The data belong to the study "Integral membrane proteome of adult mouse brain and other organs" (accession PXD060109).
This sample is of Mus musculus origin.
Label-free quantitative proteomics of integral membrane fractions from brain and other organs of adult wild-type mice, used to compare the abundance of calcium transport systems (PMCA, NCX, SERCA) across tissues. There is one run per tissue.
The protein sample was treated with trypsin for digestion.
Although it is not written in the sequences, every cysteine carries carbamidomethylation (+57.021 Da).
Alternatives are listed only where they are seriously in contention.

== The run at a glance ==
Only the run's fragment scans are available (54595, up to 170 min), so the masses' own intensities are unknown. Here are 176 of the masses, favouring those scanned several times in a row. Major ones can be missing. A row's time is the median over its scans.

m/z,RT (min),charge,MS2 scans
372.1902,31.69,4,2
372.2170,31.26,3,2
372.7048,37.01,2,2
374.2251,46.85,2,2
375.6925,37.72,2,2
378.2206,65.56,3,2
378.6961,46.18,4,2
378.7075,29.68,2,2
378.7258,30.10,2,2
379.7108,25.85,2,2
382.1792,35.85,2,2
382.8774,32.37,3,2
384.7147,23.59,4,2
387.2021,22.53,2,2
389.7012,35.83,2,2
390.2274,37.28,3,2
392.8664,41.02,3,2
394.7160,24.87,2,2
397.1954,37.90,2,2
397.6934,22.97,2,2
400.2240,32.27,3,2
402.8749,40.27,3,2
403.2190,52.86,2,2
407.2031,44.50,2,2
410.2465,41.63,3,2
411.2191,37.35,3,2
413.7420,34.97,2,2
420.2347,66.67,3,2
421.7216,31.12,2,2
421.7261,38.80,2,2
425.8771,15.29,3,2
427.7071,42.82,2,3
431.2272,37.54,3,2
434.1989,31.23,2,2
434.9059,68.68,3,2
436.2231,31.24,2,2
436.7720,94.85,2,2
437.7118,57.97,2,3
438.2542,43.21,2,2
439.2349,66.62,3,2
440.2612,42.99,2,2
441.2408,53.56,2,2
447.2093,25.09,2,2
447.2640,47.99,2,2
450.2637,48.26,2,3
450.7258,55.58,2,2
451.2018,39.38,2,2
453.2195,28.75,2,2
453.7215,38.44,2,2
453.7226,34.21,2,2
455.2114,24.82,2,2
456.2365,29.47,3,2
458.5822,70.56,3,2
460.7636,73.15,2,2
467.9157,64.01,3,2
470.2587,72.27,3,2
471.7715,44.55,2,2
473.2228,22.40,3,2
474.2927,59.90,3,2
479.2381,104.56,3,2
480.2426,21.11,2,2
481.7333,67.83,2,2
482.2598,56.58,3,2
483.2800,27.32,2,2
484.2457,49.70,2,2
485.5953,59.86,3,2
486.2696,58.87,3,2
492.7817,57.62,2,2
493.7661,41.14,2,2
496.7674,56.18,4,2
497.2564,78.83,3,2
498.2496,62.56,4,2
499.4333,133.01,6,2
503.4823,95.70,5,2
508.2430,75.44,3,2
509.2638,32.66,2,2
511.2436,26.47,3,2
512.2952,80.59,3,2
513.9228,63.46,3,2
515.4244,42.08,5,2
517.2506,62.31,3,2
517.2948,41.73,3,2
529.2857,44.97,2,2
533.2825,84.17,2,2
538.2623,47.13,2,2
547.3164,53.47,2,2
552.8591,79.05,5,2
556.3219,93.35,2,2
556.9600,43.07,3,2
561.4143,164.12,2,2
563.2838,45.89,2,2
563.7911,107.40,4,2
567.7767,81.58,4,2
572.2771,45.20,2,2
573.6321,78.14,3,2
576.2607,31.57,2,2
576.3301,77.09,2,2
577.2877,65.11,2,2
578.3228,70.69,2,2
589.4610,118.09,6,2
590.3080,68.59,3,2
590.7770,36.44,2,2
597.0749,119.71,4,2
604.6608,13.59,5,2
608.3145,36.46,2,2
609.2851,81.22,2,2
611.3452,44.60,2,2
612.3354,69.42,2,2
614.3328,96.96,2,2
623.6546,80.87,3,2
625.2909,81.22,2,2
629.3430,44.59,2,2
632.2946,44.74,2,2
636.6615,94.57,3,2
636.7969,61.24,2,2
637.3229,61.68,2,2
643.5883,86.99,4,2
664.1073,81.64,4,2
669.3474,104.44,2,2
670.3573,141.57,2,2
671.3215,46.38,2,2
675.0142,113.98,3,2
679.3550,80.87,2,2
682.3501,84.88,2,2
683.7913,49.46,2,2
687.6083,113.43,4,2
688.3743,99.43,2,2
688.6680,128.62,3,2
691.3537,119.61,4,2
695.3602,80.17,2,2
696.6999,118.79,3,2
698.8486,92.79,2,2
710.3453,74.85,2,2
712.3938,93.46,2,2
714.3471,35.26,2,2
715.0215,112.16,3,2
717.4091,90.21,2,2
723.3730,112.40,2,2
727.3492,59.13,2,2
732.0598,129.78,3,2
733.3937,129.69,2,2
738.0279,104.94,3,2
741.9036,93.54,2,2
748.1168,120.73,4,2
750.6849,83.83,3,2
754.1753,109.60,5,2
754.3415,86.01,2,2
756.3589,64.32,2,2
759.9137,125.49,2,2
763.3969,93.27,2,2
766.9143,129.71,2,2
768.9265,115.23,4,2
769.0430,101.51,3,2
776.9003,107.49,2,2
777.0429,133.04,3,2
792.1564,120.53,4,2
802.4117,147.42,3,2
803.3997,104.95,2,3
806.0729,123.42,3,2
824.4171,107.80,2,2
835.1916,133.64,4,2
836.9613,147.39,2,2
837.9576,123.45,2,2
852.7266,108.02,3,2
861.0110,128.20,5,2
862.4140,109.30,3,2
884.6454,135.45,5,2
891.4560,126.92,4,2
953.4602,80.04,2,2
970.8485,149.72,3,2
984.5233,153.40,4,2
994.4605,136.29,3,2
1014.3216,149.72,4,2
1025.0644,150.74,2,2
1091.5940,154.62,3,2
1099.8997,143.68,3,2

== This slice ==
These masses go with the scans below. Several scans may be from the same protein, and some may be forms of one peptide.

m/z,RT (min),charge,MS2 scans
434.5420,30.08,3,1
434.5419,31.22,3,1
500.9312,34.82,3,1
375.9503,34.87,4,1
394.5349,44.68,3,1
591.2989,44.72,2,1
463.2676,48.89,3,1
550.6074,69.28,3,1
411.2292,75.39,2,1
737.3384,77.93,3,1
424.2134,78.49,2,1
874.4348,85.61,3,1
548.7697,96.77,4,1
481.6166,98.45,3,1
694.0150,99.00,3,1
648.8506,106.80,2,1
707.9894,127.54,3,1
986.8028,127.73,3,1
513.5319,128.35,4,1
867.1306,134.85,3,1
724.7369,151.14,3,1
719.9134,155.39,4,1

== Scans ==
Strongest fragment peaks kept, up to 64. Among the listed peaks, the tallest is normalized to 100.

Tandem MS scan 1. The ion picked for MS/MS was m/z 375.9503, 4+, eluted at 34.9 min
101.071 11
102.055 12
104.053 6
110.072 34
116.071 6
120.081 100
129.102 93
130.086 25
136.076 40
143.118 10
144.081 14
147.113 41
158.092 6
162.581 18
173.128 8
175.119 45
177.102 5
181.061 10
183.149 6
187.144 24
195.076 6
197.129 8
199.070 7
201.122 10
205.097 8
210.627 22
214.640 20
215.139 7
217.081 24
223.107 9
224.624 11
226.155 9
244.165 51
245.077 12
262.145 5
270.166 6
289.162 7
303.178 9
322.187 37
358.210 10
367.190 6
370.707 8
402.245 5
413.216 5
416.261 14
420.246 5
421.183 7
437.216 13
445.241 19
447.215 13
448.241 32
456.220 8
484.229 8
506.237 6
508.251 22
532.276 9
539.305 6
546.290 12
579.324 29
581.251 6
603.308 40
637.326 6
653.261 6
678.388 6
Labelled peaks: 101.071: Imm-Q, 110.072: Imm-H, 120.081: Imm-F, 129.102: y_1-H2O+, 130.086: y_1-NH3+, 147.113: y_1+, 226.155: y_2-H2O+, 244.165: y_2+, 358.210: y_3+, 370.707: b_6++, 445.241: y_4+, 532.276: y_5+
Matches: {"VKFIHDQTSSNPK": 0.99}
From: Tricarboxylate transport protein, mitochondrial (Slc25a1, Q8JZU2)
Probably co-isolated: GRPHVYLQR, 3+, precursor 375.88. Ions: 175.119: y_1+, 303.178: y_2+, 416.261: y_3+, 448.241: b_4+, 579.324: y_4+, 678.388: y_5+

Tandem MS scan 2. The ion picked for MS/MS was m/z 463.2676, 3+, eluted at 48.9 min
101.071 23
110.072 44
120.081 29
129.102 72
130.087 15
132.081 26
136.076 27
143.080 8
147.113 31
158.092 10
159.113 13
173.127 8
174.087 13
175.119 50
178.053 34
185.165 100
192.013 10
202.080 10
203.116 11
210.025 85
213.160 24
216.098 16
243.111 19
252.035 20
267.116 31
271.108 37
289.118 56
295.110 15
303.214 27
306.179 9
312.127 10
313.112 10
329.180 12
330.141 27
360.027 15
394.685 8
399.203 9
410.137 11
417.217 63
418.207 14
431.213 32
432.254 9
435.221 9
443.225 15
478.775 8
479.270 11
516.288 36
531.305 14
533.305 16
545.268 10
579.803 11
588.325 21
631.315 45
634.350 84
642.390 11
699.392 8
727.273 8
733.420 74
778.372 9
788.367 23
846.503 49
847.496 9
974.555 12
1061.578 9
Labelled peaks: 101.071: Imm-Q, 158.092: y_1-NH3+, 175.119: y_1+, 185.165: a_2+, 213.160: b_2+, 303.214: y_2+, 329.180: int. SQL, 330.141: int. NSQ, 431.213: int. VTTE, 432.254: y_3+, 443.225: int. NSQL, 478.775: y_8-H2O++, 479.270: y_8-NH3++, 531.305: y_9++, 533.305: y_4+, 579.803: y_10-NH3++, 588.325: y_10++, 634.350: y_5+, 733.420: y_6+, 846.503: y_7+, 974.555: y_8+, 1061.578: y_9+
Matches: {"LVNSQLVTTEKR": 0.99}
From: Beta-galactoside alpha-2,6-sialyltransferase 1 (St6gal1, Q64685)

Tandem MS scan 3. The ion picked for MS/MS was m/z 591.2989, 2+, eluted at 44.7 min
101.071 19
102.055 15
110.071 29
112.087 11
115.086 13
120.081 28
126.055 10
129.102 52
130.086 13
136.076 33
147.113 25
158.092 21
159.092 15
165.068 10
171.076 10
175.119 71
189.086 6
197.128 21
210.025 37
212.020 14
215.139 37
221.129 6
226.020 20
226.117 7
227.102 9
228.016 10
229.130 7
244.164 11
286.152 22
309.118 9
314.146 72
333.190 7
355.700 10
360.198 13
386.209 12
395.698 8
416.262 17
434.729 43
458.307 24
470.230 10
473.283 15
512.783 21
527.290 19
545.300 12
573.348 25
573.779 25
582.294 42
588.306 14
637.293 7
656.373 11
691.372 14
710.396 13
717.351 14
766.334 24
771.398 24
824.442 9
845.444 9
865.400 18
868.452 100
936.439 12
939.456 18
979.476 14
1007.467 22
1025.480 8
Labelled peaks: 102.055: a_1+, 110.071: Imm-H, 112.087: Imm-R-NH3, 158.092: y_1-NH3+, 175.119: y_1+, 215.139: a_2+, 355.700: y_6++, 458.307: y_4+, 470.230: y_8++, 582.294: precursor-H2O++, 710.396: y_6+, 824.442: y_7+, 939.456: y_8+, 979.476: a_9+, 1007.467: b_9+
Matches: {"EIDNHDAVLR": 0.99}
From: Beta-galactoside alpha-2,6-sialyltransferase 1 (St6gal1, Q64685)

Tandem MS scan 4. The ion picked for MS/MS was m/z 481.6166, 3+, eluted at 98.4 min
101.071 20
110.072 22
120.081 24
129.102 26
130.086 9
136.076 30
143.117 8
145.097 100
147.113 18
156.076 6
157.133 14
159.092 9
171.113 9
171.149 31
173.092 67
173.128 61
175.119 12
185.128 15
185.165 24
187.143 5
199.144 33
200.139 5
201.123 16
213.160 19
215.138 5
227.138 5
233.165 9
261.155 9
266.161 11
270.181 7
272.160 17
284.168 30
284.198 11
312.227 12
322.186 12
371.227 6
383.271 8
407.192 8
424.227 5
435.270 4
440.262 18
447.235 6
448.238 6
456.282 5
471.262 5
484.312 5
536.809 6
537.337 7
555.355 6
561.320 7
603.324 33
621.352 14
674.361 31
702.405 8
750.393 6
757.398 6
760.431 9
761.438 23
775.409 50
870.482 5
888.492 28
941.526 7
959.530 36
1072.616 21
Labelled peaks: 110.072: Imm-H, 129.102: y_1-H2O+, 130.086: y_1-NH3+, 136.076: Imm-Y, 143.117: int. AV-CO, 145.097: a_2+, 147.113: y_1+, 157.133: int. LA-CO, 171.113: int. AV, 171.149: int. VV-CO, 173.092: b_2+, 185.128: int. LA, 185.165: int. VL-CO, 187.143: int. LT-CO, 199.144: int. VV, 213.160: int. VL, 215.138: int. LT, 266.161: y_2-H2O+, 270.181: int. AVV, 272.160: b_3+, 284.168: y_2+, 284.198: int. VLA, 312.227: int. VVL, 371.227: b_4+, 440.262: y_4+, 471.262: y_9-H2O++, 484.312: b_5+, 536.809: y_10++, 537.337: b_6-H2O+, 555.355: b_6+, 603.324: y_5+, 674.361: y_6+, 757.398: y_7-H2O+, 775.409: y_7+, 870.482: y_8-H2O+, 888.492: y_8+, 941.526: y_9-H2O+, 959.530: y_9+, 1072.616: y_10+
Matches: {"TAVVLALTAYGVHK": 0.99}
From: ATP-binding cassette sub-family D member 1 (Abcd1, P48410)

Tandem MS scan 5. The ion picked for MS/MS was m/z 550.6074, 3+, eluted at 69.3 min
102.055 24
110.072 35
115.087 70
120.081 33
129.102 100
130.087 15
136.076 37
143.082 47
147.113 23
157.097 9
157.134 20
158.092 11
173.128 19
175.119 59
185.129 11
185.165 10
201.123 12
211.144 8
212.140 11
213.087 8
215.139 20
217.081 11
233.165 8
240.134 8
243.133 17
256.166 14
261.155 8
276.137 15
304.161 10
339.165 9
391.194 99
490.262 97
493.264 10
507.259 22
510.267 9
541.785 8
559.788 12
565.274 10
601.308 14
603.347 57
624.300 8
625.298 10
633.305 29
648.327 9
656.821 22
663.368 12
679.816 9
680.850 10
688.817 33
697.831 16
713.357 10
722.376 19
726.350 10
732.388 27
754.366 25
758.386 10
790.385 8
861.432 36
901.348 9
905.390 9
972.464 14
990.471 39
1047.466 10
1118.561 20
Labelled peaks: 102.055: Imm-E, 115.087: a_2+, 143.082: b_2+, 157.134: int. AL-CO, 158.092: y_1-NH3+, 175.119: y_1+, 185.129: int. AL, 215.139: int. LE-CO, 217.081: int. SE, 243.133: int. LE, 256.166: b_3+, 276.137: int. M[Oxidation]K, 304.161: y_2+, 391.194: y_3+, 490.262: y_4+, 559.788: y_9++, 601.308: y_10-CH4SO++, 603.347: y_5+, 624.300: y_10-H2O++, 633.305: y_10++, 688.817: y_11-H2O++, 697.831: y_11++, 732.388: y_6+, 754.366: y_12++, 861.432: y_7+, 972.464: y_8-H2O+, 990.471: y_8+, 1047.466: b_9+, 1118.561: y_9+
Matches: {"AALEM[Oxidation]KEEELVSER": 0.99}
From: ATP-binding cassette sub-family D member 1 (Abcd1, P48410)

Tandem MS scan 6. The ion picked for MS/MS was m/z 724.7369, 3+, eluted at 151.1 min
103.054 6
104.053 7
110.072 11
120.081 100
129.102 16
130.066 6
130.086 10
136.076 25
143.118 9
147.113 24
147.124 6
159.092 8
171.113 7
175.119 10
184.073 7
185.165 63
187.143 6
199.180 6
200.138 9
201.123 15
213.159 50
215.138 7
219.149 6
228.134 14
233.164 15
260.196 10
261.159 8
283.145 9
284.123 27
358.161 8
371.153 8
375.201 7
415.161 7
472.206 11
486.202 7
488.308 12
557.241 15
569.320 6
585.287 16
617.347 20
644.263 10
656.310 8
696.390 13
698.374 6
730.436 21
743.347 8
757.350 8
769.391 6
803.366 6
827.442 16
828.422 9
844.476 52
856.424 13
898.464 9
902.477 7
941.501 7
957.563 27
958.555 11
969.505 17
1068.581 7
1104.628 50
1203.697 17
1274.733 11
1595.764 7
Labelled peaks: 104.053: Imm-M, 120.081: Imm-F, 129.102: y_1-H2O+, 130.086: y_1-NH3+, 143.118: int. AV-CO, 147.113: y_1+, 171.113: int. AV, 185.165: a_2+, 187.143: y_3++, 200.138: int. IN-CO, 201.123: int. LS, 213.159: b_2+, 228.134: int. IN, 233.164: int. FI-CO, 260.196: y_2+, 261.159: int. FI, 284.123: int. PAD, 358.161: int. LED, 371.153: int. SPAD, 375.201: int. FIN, 415.161: int. PADM, 472.206: int. NLED, 486.202: int. PADMA, 488.308: y_4+, 557.241: int. PADMAA, 617.347: y_5+, 696.390: b_7+, 730.436: y_6+, 827.442: b_8+, 844.476: y_7+, 898.464: b_9+, 957.563: y_8+, 969.505: b_10+, 1068.581: b_11+, 1104.628: y_9+, 1203.697: y_10+, 1274.733: y_11+
Matches: {"LVLSPADMAAVFINLEDLIK": 0.99}
From: Guanine nucleotide exchange factor VAV2 (Vav2, Q60992)

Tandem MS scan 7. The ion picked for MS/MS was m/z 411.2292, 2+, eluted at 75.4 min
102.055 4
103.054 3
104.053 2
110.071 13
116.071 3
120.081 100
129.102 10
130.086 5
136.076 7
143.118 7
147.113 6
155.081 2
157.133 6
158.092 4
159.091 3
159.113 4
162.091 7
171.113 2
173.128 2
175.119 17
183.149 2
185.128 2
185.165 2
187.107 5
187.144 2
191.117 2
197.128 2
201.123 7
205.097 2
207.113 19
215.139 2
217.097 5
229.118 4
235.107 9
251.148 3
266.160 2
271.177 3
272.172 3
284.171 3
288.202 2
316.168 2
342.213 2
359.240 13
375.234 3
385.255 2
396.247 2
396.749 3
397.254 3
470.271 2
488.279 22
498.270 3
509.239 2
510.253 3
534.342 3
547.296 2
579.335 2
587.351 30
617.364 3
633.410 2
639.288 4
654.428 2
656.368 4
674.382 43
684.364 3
Labelled peaks: 102.055: Imm-E, 120.081: Imm-F, 157.133: int. AL-CO, 158.092: y_1-NH3+, 159.113: int. SV-CO, 175.119: y_1+, 185.128: int. AL, 187.107: int. SV, 201.123: int. VE-CO, 207.113: a_2+, 217.097: b_2-H2O+, 229.118: int. VE, 235.107: b_2+, 271.177: y_2-NH3+, 288.202: y_2+, 316.168: b_3-H2O+, 342.213: y_3-NH3+, 359.240: y_3+, 470.271: y_4-H2O+, 488.279: y_4+, 587.351: y_5+, 656.368: y_6-H2O+, 674.382: y_6+
Matches: {"FSVEALR": 0.99}
From: Beta-galactoside alpha-2,6-sialyltransferase 1 (St6gal1, Q64685)

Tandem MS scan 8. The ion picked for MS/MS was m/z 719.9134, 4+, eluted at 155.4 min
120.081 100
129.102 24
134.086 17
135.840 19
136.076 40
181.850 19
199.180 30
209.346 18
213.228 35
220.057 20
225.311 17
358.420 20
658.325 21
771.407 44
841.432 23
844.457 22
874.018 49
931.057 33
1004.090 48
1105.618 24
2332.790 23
Labelled peaks: 120.081: Imm-F, 129.102: y_1-H2O+, 136.076: Imm-Y, 658.325: b_6+, 771.407: b_7+, 874.018: y_14++, 1004.090: y_16++
Matches: {"VCLDVAIVFIIYDEVVKLLNKVWK": 0.60}
From: Tricarboxylate transport protein, mitochondrial (Slc25a1, Q8JZU2), if the peptide is right

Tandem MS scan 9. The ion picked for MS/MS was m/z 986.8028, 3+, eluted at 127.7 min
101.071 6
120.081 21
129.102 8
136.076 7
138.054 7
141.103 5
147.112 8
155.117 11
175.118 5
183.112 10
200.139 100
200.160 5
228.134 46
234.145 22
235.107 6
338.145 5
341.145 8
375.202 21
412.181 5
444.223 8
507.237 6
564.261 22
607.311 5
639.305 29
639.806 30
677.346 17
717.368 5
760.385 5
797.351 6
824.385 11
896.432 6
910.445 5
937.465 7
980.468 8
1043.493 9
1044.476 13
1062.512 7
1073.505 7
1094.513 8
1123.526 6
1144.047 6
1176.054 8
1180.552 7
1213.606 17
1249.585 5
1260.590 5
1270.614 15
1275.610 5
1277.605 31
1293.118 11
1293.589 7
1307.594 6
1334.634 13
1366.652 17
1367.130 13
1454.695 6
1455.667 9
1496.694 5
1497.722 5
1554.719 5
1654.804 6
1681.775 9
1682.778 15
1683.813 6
Labelled peaks: 101.071: Imm-Q, 120.081: Imm-F, 129.102: y_1-H2O+, 136.076: Imm-Y, 147.112: y_1+, 200.139: a_2+, 228.134: b_2+, 234.145: y_2+, 235.107: int. FS, 341.145: int. PGGE, 375.202: b_3+, 412.181: int. PEGQ, 444.223: b_4-H2O+, 507.237: y_5+, 564.261: y_6+, 639.305: y_13++, 639.806: y_13++ 13C, 677.346: y_7+, 760.385: y_8-CH4SO+, 824.385: y_8+, 937.465: y_9+, 980.468: y_19++, 1123.526: y_11+, 1180.552: y_12+, 1213.606: y_13-CH4SO+, 1260.590: y_13-NH3+, 1270.614: b_10+, 1277.605: y_13+, 1681.775: b_14+, 1682.778: b_14+ 13C
Matches: {"NIFSFYLNRDPEGQPGGELM[Oxidation]LGGTDSK": 0.99}
From: Cathepsin D (Ctsd, P18242)

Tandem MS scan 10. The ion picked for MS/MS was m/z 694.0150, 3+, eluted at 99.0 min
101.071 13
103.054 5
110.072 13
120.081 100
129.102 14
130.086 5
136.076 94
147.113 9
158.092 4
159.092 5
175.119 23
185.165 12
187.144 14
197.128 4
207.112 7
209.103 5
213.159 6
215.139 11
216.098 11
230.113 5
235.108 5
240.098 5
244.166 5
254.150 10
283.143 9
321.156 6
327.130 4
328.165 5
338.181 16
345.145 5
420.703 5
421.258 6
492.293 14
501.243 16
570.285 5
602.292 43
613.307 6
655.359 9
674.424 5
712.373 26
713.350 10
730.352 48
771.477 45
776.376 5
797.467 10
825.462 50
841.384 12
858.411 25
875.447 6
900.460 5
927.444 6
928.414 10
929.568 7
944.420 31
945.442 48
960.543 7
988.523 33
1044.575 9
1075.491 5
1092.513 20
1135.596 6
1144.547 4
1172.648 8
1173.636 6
Labelled peaks: 101.071: Imm-Q, 110.072: Imm-H, 120.081: Imm-F, 136.076: Imm-Y, 158.092: y_1-NH3+, 175.119: y_1+, 185.165: a_2+, 207.112: int. AY-CO, 209.103: int. AH, 213.159: b_2+, 216.098: int. SQ, 230.113: int. QT, 235.108: int. AY, 321.156: y_2-NH3+, 338.181: y_2+, 420.703: y_6-H2O++, 421.258: b_4+, 492.293: b_5+, 501.243: y_3+, 602.292: y_4+, 655.359: b_6+, 712.373: b_7+, 713.350: y_11++, 730.352: y_5+, 797.467: a_8+, 825.462: b_8+, 841.384: y_6-NH3+, 858.411: y_6+, 927.444: y_7-H2O+, 928.414: y_7-NH3+, 945.442: y_7+, 988.523: b_9+, 1075.491: y_8-NH3+, 1092.513: y_8+, 1135.596: b_10+
Matches: {"LVAHAYGLYFSQQTYYR": 0.99}
From: ATP-binding cassette sub-family D member 1 (Abcd1, P48410)

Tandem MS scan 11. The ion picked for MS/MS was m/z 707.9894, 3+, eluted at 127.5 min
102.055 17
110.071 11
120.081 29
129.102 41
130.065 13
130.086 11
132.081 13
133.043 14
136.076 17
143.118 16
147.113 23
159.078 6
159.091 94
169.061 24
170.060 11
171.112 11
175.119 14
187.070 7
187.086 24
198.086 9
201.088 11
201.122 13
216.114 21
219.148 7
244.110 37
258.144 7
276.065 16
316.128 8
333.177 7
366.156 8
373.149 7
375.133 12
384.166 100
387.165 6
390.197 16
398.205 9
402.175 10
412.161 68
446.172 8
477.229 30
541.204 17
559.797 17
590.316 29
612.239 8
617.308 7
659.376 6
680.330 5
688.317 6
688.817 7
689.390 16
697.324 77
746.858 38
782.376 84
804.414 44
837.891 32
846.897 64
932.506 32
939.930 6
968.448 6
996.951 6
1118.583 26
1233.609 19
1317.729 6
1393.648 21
Labelled peaks: 102.055: a_1+, 129.102: y_1-H2O+, 130.086: y_1-NH3+, 133.043: Imm-C(cam), 143.118: int. AV-CO, 147.113: y_1+, 159.078: a_2+, 159.091: Imm-W, 169.061: b_2-H2O+, 171.112: int. AV, 187.070: b_2+, 187.086: y_4-NH3++, 201.088: int. EA, 201.122: int. LS, 216.114: int. GW-CO, 244.110: int. GW, 258.144: y_2-H2O+, 276.065: int. CD, 316.128: int. WE, 333.177: y_3+, 373.149: int. GWE, 375.133: int. VCD, 387.165: int. WEA, 390.197: y_4+, 412.161: b_4-H2O+, 446.172: int. AVCD, 477.229: y_5+, 541.204: b_5-H2O+, 559.797: y_10++, 590.316: y_6+, 612.239: b_6-H2O+, 617.308: y_11++, 688.317: y_12-H2O++, 688.817: y_12-NH3++, 689.390: y_7+, 697.324: y_12++, 746.858: y_13++, 782.376: y_14++, 804.414: y_8+, 837.891: y_15-H2O++, 846.897: y_15++, 932.506: y_9+, 939.930: y_16++, 968.448: y_17++, 996.951: y_18++, 1118.583: y_10+, 1233.609: y_11+, 1393.648: y_12+
Matches: {"EGGWEAVCDWKDVLSGGEK": 0.99}
From: ATP-binding cassette sub-family D member 1 (Abcd1, P48410)

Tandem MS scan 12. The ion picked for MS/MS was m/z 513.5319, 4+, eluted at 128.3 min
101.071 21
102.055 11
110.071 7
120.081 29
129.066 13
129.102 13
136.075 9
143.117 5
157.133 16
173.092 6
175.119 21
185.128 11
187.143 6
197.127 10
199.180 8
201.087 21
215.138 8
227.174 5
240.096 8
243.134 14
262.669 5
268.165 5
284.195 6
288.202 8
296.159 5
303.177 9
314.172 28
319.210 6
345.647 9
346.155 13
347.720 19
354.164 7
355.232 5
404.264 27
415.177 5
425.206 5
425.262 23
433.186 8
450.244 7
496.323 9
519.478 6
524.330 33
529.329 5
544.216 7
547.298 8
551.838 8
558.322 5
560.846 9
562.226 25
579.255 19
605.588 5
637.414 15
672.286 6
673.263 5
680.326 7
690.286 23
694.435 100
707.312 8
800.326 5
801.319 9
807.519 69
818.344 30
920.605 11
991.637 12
Labelled peaks: 101.071: Imm-Q, 102.055: Imm-E, 110.071: Imm-H, 157.133: int. AI-CO, 173.092: int. EA-CO, 175.119: y_1+, 185.128: int. AI, 199.180: int. IL-CO, 201.087: int. EA, 215.138: int. LE-CO, 227.174: int. IL, 243.134: int. LE, 262.669: y_4++, 284.195: int. ILG, 288.202: y_2+, 296.159: int. LEA-H2O, 314.172: int. LEA, 319.210: y_5++, 345.647: b_6++, 346.155: b_3+, 347.720: y_6++, 355.232: int. AILG, 404.264: y_7++, 415.177: b_4-H2O+, 425.262: y_3+, 433.186: b_4+, 496.323: y_9++, 524.330: y_4+, 544.216: b_5-H2O+, 551.838: y_10-H2O++, 560.846: y_10++, 562.226: b_5+, 637.414: y_5+, 673.263: b_6-NH3+, 690.286: b_6+, 694.435: y_6+, 800.326: b_7-H2O+, 801.319: b_7-NH3+, 807.519: y_7+, 818.344: b_7+, 920.605: y_8+, 991.637: y_9+
Matches: {"KGCSEQQLEAILGIVHLR": 0.99}
From: ATP-binding cassette sub-family D member 1 (Abcd1, P48410)

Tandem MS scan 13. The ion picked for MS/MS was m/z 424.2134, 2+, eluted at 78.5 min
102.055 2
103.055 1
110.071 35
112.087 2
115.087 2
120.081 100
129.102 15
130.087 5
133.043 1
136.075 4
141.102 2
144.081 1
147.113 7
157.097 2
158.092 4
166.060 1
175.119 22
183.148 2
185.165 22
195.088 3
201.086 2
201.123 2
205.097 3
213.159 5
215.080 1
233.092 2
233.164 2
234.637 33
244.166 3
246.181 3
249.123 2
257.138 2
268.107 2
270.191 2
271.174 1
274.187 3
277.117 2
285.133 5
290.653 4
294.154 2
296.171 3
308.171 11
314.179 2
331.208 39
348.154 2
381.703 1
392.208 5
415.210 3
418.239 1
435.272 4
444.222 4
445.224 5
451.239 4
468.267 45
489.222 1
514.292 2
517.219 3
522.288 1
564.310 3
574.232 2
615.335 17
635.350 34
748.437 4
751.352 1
Labelled peaks: 110.071: Imm-H, 112.087: Imm-R-NH3, 120.081: Imm-F, 129.102: int. GV-CO, 157.097: int. GV, 158.092: y_1-NH3+, 175.119: y_1+, 195.088: int. HG, 205.097: a_2+, 215.080: b_2-H2O+, 233.092: b_2+, 234.637: y_4++, 257.138: int. FH-CO, 274.187: y_2+, 285.133: int. FH, 294.154: int. HGV, 308.171: y_5++, 314.179: y_3-NH3+, 331.208: y_3+, 381.703: y_6++, 415.210: precursor-H2O++, 451.239: y_4-NH3+, 468.267: y_4+, 489.222: a_4+, 517.219: b_4+, 615.335: y_5+
Matches: {"[Formyl]-GFFHGVR": 0.85}
From: Tricarboxylate transport protein, mitochondrial (Slc25a1, Q8JZU2)

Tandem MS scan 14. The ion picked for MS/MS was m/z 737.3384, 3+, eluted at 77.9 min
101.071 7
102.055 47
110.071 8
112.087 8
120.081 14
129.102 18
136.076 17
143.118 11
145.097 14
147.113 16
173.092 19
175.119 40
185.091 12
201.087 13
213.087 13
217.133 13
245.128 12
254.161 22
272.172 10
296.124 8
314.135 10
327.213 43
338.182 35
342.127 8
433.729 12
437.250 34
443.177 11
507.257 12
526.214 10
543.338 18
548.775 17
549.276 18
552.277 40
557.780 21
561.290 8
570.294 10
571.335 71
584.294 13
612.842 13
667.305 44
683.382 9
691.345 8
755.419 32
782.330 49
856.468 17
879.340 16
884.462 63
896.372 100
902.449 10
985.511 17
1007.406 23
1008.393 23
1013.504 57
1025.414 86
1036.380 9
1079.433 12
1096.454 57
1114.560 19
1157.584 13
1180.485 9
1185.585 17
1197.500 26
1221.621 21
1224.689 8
Labelled peaks: 102.055: Imm-E, 112.087: Imm-R-NH3, 120.081: Imm-F, 136.076: Imm-Y, 143.118: a_2+, 145.097: int. TA-CO, 173.092: int. TA, 175.119: y_1+, 185.091: int. PS, 201.087: int. AE, 217.133: int. PF-CO, 245.128: int. PF, 254.161: int. RP, 296.124: int. PSE-H2O, 314.135: int. PSE, 327.213: b_3+, 338.182: y_2+, 433.729: b_8-H2O++, 437.250: y_3+, 443.177: int. PSEE, 507.257: b_9++, 543.338: a_5+, 548.775: b_10-H2O++, 549.276: b_10-H2O++ 13C, 552.277: y_4+, 557.780: b_10++, 571.335: b_5+, 584.294: b_11-H2O++, 667.305: y_5+, 755.419: b_7+, 782.330: y_6+, 856.468: a_8+, 879.340: y_7-NH3+, 884.462: b_8+, 896.372: y_7+, 985.511: a_9+, 1007.406: y_8-H2O+, 1008.393: y_8-NH3+, 1013.504: b_9+, 1025.414: y_8+, 1079.433: y_9-NH3+, 1096.454: y_9+, 1114.560: b_10+, 1185.585: b_11+, 1197.500: y_10+
Matches: {"GIRPFPSEETAENDDDVYR": 0.99}
From: Guanine nucleotide exchange factor VAV2 (Vav2, Q60992)

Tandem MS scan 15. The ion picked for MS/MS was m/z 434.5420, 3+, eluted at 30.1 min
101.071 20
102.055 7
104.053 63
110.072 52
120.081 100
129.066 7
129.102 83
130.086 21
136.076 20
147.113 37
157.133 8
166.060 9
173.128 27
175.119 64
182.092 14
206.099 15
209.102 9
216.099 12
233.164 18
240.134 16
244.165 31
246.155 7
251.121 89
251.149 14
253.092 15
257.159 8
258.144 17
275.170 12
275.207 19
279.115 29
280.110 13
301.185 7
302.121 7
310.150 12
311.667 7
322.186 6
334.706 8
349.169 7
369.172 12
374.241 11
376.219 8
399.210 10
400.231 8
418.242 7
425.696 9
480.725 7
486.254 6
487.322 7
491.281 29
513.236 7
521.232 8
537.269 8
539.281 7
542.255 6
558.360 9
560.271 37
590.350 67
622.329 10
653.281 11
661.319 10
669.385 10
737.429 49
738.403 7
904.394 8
Labelled peaks: 101.071: Imm-Q, 110.072: Imm-H, 120.081: Imm-F, 129.102: y_1-H2O+, 130.086: y_1-NH3+, 147.113: y_1+, 233.164: a_2+, 244.165: y_2+, 513.236: b_4+, 521.232: y_9++, 542.255: y_5-H2O+, 560.271: y_5+, 661.319: y_6+, 904.394: y_8+
Matches: {"FIHDQTSS[Formyl]NPK": 0.45, "FIHDQTS[Formyl]SNPK": 0.40}
The peaks do not settle the modification site.
From: Tricarboxylate transport protein, mitochondrial (Slc25a1, Q8JZU2)

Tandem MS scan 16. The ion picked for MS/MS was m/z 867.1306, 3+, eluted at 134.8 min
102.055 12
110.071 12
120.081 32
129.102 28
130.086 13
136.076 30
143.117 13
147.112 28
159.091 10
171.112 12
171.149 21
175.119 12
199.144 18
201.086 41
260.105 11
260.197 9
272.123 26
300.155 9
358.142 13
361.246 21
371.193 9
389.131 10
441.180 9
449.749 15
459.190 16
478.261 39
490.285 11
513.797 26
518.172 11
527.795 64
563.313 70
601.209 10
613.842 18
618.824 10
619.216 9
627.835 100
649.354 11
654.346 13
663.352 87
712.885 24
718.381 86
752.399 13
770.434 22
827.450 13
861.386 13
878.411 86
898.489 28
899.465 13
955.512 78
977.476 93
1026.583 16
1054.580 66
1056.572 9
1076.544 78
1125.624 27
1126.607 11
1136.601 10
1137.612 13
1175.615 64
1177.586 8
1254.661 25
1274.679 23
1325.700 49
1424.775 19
Labelled peaks: 102.055: Imm-E, 129.102: y_1-H2O+, 130.086: y_1-NH3+, 143.117: int. GL-CO, 147.112: y_1+, 171.112: int. GL, 171.149: int. VV-CO, 199.144: int. VV, 201.086: int. AE, 260.105: int. VC, 260.197: y_2+, 272.123: int. AEA, 300.155: int. VAE, 358.142: int. PME, 361.246: y_3+, 371.193: int. VAEA, 389.131: int. CPM, 449.749: b_9++, 459.190: int. PMET, 478.261: b_10++, 490.285: y_4+, 518.172: int. CPME, 527.795: b_11++, 563.313: b_12++, 618.824: b_13-H2O++, 627.835: b_13++, 654.346: b_14-H2O++, 663.352: b_14++, 712.885: b_15++, 718.381: y_6+, 770.434: b_7+, 827.450: b_8+, 861.386: y_7-NH3+, 878.411: y_7+, 898.489: b_9+, 955.512: b_10+, 977.476: y_8+, 1026.583: a_11+, 1054.580: b_11+, 1076.544: y_9+, 1125.624: b_12+, 1175.615: y_10+, 1254.661: b_13+, 1274.679: y_11+, 1325.700: b_14+, 1424.775: b_15+
Matches: {"RGLLCGLGAGVAEAVVVVCPMETIK": 0.99}
From: Tricarboxylate transport protein, mitochondrial (Slc25a1, Q8JZU2)

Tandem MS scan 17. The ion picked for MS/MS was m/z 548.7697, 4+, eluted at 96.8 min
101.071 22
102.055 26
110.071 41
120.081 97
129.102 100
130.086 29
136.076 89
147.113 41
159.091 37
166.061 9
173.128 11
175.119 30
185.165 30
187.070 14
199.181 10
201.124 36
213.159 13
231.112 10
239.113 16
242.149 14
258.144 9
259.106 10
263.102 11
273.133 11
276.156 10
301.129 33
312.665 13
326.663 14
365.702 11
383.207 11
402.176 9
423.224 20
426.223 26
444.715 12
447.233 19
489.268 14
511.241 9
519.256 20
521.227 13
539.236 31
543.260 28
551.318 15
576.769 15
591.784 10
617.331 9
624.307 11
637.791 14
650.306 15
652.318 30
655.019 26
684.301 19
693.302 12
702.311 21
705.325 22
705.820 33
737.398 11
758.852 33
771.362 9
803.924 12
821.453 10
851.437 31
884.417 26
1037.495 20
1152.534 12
Labelled peaks: 101.071: Imm-Q, 102.055: Imm-E, 110.071: Imm-H, 120.081: Imm-F, 129.102: y_1-H2O+, 130.086: y_1-NH3+, 136.076: Imm-Y, 147.113: y_1+, 159.091: Imm-W, 187.070: int. GE, 239.113: int. HT, 242.149: int. LQ, 258.144: y_2-H2O+, 263.102: int. FD, 273.133: a_2+, 276.156: y_2+, 301.129: b_2+, 326.663: b_5++, 383.207: b_6++, 402.176: b_3+, 423.224: y_3+, 426.223: y_7++, 447.233: b_7++, 511.241: a_4+, 519.256: y_9++, 521.227: b_4-H2O+, 539.236: b_4+, 551.318: y_4+, 576.769: y_10++, 650.306: y_11++, 652.318: b_5+, 705.325: y_12-H2O++, 705.820: y_12-NH3++, 737.398: y_5+, 851.437: y_7+, 1037.495: y_9+, 1152.534: y_10+
Matches: {"YHTHLLQFDGEGGWKFEK": 0.99}
From: ATP-binding cassette sub-family D member 1 (Abcd1, P48410)

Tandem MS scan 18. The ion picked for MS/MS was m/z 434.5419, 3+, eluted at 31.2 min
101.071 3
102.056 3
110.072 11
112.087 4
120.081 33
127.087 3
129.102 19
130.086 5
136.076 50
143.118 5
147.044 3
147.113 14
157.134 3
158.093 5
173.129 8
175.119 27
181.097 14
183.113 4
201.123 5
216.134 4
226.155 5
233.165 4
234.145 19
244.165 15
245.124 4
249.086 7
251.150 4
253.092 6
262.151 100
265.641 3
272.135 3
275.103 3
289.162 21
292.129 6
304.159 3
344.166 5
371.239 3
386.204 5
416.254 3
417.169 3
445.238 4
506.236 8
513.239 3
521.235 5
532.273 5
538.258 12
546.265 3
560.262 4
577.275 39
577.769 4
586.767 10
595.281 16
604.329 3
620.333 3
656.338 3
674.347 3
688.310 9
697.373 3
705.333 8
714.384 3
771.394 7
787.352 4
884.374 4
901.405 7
Labelled peaks: 101.071: Imm-Q, 110.072: Imm-H, 120.081: Imm-F, 129.102: y_1-H2O+, 130.086: y_1-NH3+, 147.113: y_1+, 226.155: y_2-H2O+, 233.165: a_2+, 244.165: y_2+, 445.238: y_4+, 513.239: b_4+, 521.235: y_9++, 532.273: y_5+, 577.769: y_10++
Matches: {"FIHDQT[Formyl]SSNPK": 0.40, "FIHDQTS[Formyl]SNPK": 0.30}
The peaks do not settle the modification site.
From: Tricarboxylate transport protein, mitochondrial (Slc25a1, Q8JZU2), if the peptide is right

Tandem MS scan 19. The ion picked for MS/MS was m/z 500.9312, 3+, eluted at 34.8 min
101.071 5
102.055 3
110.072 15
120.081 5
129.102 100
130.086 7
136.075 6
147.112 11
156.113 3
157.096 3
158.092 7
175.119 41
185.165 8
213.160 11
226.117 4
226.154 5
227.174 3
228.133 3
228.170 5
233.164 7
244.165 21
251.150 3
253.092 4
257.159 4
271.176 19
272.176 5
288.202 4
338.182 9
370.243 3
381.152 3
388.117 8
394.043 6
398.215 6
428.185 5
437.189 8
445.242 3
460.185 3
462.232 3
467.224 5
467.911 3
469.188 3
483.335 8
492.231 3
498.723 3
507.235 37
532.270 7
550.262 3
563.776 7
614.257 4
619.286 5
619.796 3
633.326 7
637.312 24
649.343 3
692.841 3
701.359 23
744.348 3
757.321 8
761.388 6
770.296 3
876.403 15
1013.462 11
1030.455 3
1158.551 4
Same neutral mass as scan 1, in a different charge state and at about the same time. Shared peaks include that scan's y_1+, y_2+, y_4+ and y_5+.
Labelled peaks: 101.071: Imm-Q, 110.072: Imm-H, 120.081: Imm-F, 129.102: y_1-H2O+, 130.086: y_1-NH3+, 147.112: y_1+, 226.154: y_2-H2O+, 228.170: b_2+, 244.165: y_2+, 381.152: int. HDQ, 398.215: int. FIH, 445.242: y_4+, 467.911: y_12+++, 498.723: y_9-NH3++, 507.235: y_9++, 532.270: y_5+, 563.776: y_10++, 637.312: y_11++, 692.841: y_12-NH3++, 701.359: y_12++, 744.348: y_7-NH3+, 876.403: y_8+, 1013.462: y_9+
Matches: {"VKFIHDQTSSNPK": 0.99}
From: Tricarboxylate transport protein, mitochondrial (Slc25a1, Q8JZU2)

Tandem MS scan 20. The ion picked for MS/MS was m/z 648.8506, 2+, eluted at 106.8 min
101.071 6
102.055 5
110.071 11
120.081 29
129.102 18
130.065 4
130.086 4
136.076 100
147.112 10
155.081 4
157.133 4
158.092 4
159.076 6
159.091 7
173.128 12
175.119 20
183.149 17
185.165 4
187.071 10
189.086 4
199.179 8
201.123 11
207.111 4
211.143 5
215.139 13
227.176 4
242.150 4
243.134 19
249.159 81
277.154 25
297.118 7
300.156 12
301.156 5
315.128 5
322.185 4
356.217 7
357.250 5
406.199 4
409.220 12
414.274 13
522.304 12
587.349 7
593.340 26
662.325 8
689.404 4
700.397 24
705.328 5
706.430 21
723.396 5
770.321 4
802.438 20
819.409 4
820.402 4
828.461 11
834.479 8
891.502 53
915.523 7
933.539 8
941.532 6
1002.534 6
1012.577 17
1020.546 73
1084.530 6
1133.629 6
Labelled peaks: 101.071: Imm-Q, 102.055: Imm-E, 120.081: Imm-F, 136.076: Imm-Y, 158.092: y_1-NH3+, 159.076: int. EG-CO, 173.128: int. LS-CO, 175.119: y_1+, 187.071: int. EG, 201.123: int. LS, 215.139: int. LE-CO, 242.150: int. QL, 243.134: int. LE, 249.159: a_2+, 277.154: b_2+, 297.118: int. EGQ-H2O, 300.156: int. LEG, 315.128: int. EGQ, 322.185: y_2+, 406.199: b_3+, 409.220: y_3+, 522.304: y_4+, 593.340: y_5+, 689.404: y_6-NH3+, 706.430: y_6+, 834.479: y_7+, 891.502: y_8+, 1002.534: y_9-H2O+, 1020.546: y_9+, 1133.629: y_10+
Matches: {"YLEGQLALSFR": 0.99}
From: ATP-binding cassette sub-family D member 1 (Abcd1, P48410)

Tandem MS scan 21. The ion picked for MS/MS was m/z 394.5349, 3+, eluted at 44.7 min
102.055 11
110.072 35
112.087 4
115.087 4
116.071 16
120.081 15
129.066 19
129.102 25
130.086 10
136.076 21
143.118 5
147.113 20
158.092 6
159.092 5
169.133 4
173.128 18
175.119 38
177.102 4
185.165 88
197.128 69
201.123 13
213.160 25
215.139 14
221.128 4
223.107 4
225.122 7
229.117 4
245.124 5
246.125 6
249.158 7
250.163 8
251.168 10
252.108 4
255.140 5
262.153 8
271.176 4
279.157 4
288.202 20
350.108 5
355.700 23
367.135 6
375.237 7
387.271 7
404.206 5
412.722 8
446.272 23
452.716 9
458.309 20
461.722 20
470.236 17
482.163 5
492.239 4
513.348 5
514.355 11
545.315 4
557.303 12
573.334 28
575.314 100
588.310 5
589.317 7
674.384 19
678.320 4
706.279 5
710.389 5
The same neutral mass as scan 3, at another charge and at about the same time. The peaks in common include that scan's y_1+, y_4+, y_6+, y_6++ and y_8++.
Labelled peaks: 102.055: a_1+, 110.072: Imm-H, 112.087: Imm-R-NH3, 158.092: y_1-NH3+, 175.119: y_1+, 215.139: a_2+, 225.122: b_2-H2O+, 271.176: y_2-NH3+, 288.202: y_2+, 355.700: y_6++, 367.135: int. DNH, 387.271: y_3+, 404.206: y_7-NH3++, 412.722: y_7++, 458.309: y_4+, 461.722: y_8-NH3++, 470.236: y_8++, 482.163: int. DNHD, 573.334: y_5+, 706.279: b_6-H2O+, 710.389: y_6+
Matches: {"EIDNHDAVLR": 0.99}
From: Beta-galactoside alpha-2,6-sialyltransferase 1 (St6gal1, Q64685)

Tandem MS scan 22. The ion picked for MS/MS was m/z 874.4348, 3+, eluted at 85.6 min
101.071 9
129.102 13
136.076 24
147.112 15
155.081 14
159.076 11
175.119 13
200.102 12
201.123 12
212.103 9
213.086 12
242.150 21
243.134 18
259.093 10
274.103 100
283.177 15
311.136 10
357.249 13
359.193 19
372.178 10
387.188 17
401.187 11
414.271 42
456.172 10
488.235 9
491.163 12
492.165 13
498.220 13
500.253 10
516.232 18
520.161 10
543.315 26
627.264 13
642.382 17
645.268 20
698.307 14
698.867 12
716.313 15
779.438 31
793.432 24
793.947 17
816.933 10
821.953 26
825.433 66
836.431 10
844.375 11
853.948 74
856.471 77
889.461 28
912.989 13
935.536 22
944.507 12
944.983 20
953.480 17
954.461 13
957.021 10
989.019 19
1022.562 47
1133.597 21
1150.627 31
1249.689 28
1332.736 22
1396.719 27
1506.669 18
Labelled peaks: 101.071: Imm-Q, 129.102: y_1-H2O+, 147.112: y_1+, 155.081: int. GP, 159.076: b_2+, 200.102: int. AQ, 212.103: int. GPG, 243.134: int. LE, 259.093: int. EE, 274.103: b_3+, 357.249: y_3+, 359.193: a_4+, 372.178: int. LEE, 387.188: b_4+, 401.187: int. PGVM[Oxidation], 414.271: y_4+, 488.235: a_5+, 498.220: b_5-H2O+, 500.253: int. PGVM[Oxidation]V, 516.232: b_5+, 543.315: y_5+, 627.264: b_6-H2O+, 642.382: y_6+, 645.268: b_6+, 698.307: b_7-H2O+, 698.867: y_13++, 716.313: b_7+, 779.438: y_7+, 816.933: y_16-NH3++, 821.953: y_17-CH4SO++, 825.433: y_16++, 844.375: b_8+, 853.948: y_17++, 889.461: y_18++, 935.536: y_9+, 944.507: y_19-H2O++, 944.983: y_19-NH3++, 953.480: y_19++, 957.021: y_20-CH4SO++, 989.019: y_20++, 1022.562: y_10+, 1133.597: y_11-NH3+, 1150.627: y_11+, 1249.689: y_12+, 1396.719: y_13+
Matches: {"TGDLEEAQAGPGVM[Oxidation]VQSGVHVEGPLK": 0.99}
From: ATP-binding cassette sub-family D member 1 (Abcd1, P48410)

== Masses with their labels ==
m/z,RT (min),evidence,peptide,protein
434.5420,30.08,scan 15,FIHDQTSS[Formyl]NPK (site uncertain),Slc25a1
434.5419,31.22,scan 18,FIHDQT[Formyl]SSNPK (only a guess),"Slc25a1, if the peptide is right"
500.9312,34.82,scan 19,VKFIHDQTSSNPK,Slc25a1
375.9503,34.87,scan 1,VKFIHDQTSSNPK,Slc25a1
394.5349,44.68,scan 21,EIDNHDAVLR,St6gal1
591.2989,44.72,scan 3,EIDNHDAVLR,St6gal1
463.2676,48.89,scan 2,LVNSQLVTTEKR,St6gal1
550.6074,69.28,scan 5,AALEM[Oxidation]KEEELVSER,Abcd1
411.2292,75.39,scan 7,FSVEALR,St6gal1
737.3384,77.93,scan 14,GIRPFPSEETAENDDDVYR,Vav2
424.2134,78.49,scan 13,[Formyl]-GFFHGVR,Slc25a1
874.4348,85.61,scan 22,TGDLEEAQAGPGVM[Oxidation]VQSGVHVEGPLK,Abcd1
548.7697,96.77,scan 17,YHTHLLQFDGEGGWKFEK,Abcd1
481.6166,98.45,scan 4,TAVVLALTAYGVHK,Abcd1
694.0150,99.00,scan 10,LVAHAYGLYFSQQTYYR,Abcd1
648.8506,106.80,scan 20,YLEGQLALSFR,Abcd1
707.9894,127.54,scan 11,EGGWEAVCDWKDVLSGGEK,Abcd1
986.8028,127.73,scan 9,NIFSFYLNRDPEGQPGGELM[Oxidation]LGGTDSK,Ctsd
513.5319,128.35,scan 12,KGCSEQQLEAILGIVHLR,Abcd1
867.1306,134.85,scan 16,RGLLCGLGAGVAEAVVVVCPMETIK,Slc25a1
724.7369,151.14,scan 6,LVLSPADMAAVFINLEDLIK,Vav2
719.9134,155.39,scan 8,VCLDVAIVFIIYDEVVKLLNKVWK (uncertain),"Slc25a1, if the peptide is right"

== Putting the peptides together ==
- Scans 1, 13, 15, 16 and 19: 4 peptides of Tricarboxylate transport protein, mitochondrial (Slc25a1, Q8JZU2). These scans cover residues 123-160 and 163-169 of its 311 residues. Scans 8 and 18 may belong here too.
- Scans 2, 3, 7 and 21: 3 peptides of Beta-galactoside alpha-2,6-sialyltransferase 1 (St6gal1, Q64685). These scans cover residues 132-138, 198-207 and 228-239 of its 403 residues.
- Scans 4, 5, 10, 11, 12, 17, 20 and 22: 8 peptides of ATP-binding cassette sub-family D member 1 (Abcd1, P48410). These scans cover residues 18-31, 153-163, 166-182, 368-381, 437-462, 569-586, 592-610 and 666-683 of its 736 residues.
- Scans 6 and 14: 2 peptides of Guanine nucleotide exchange factor VAV2 (Vav2, Q60992). These scans cover residues 125-143 and 225-244 of its 868 residues.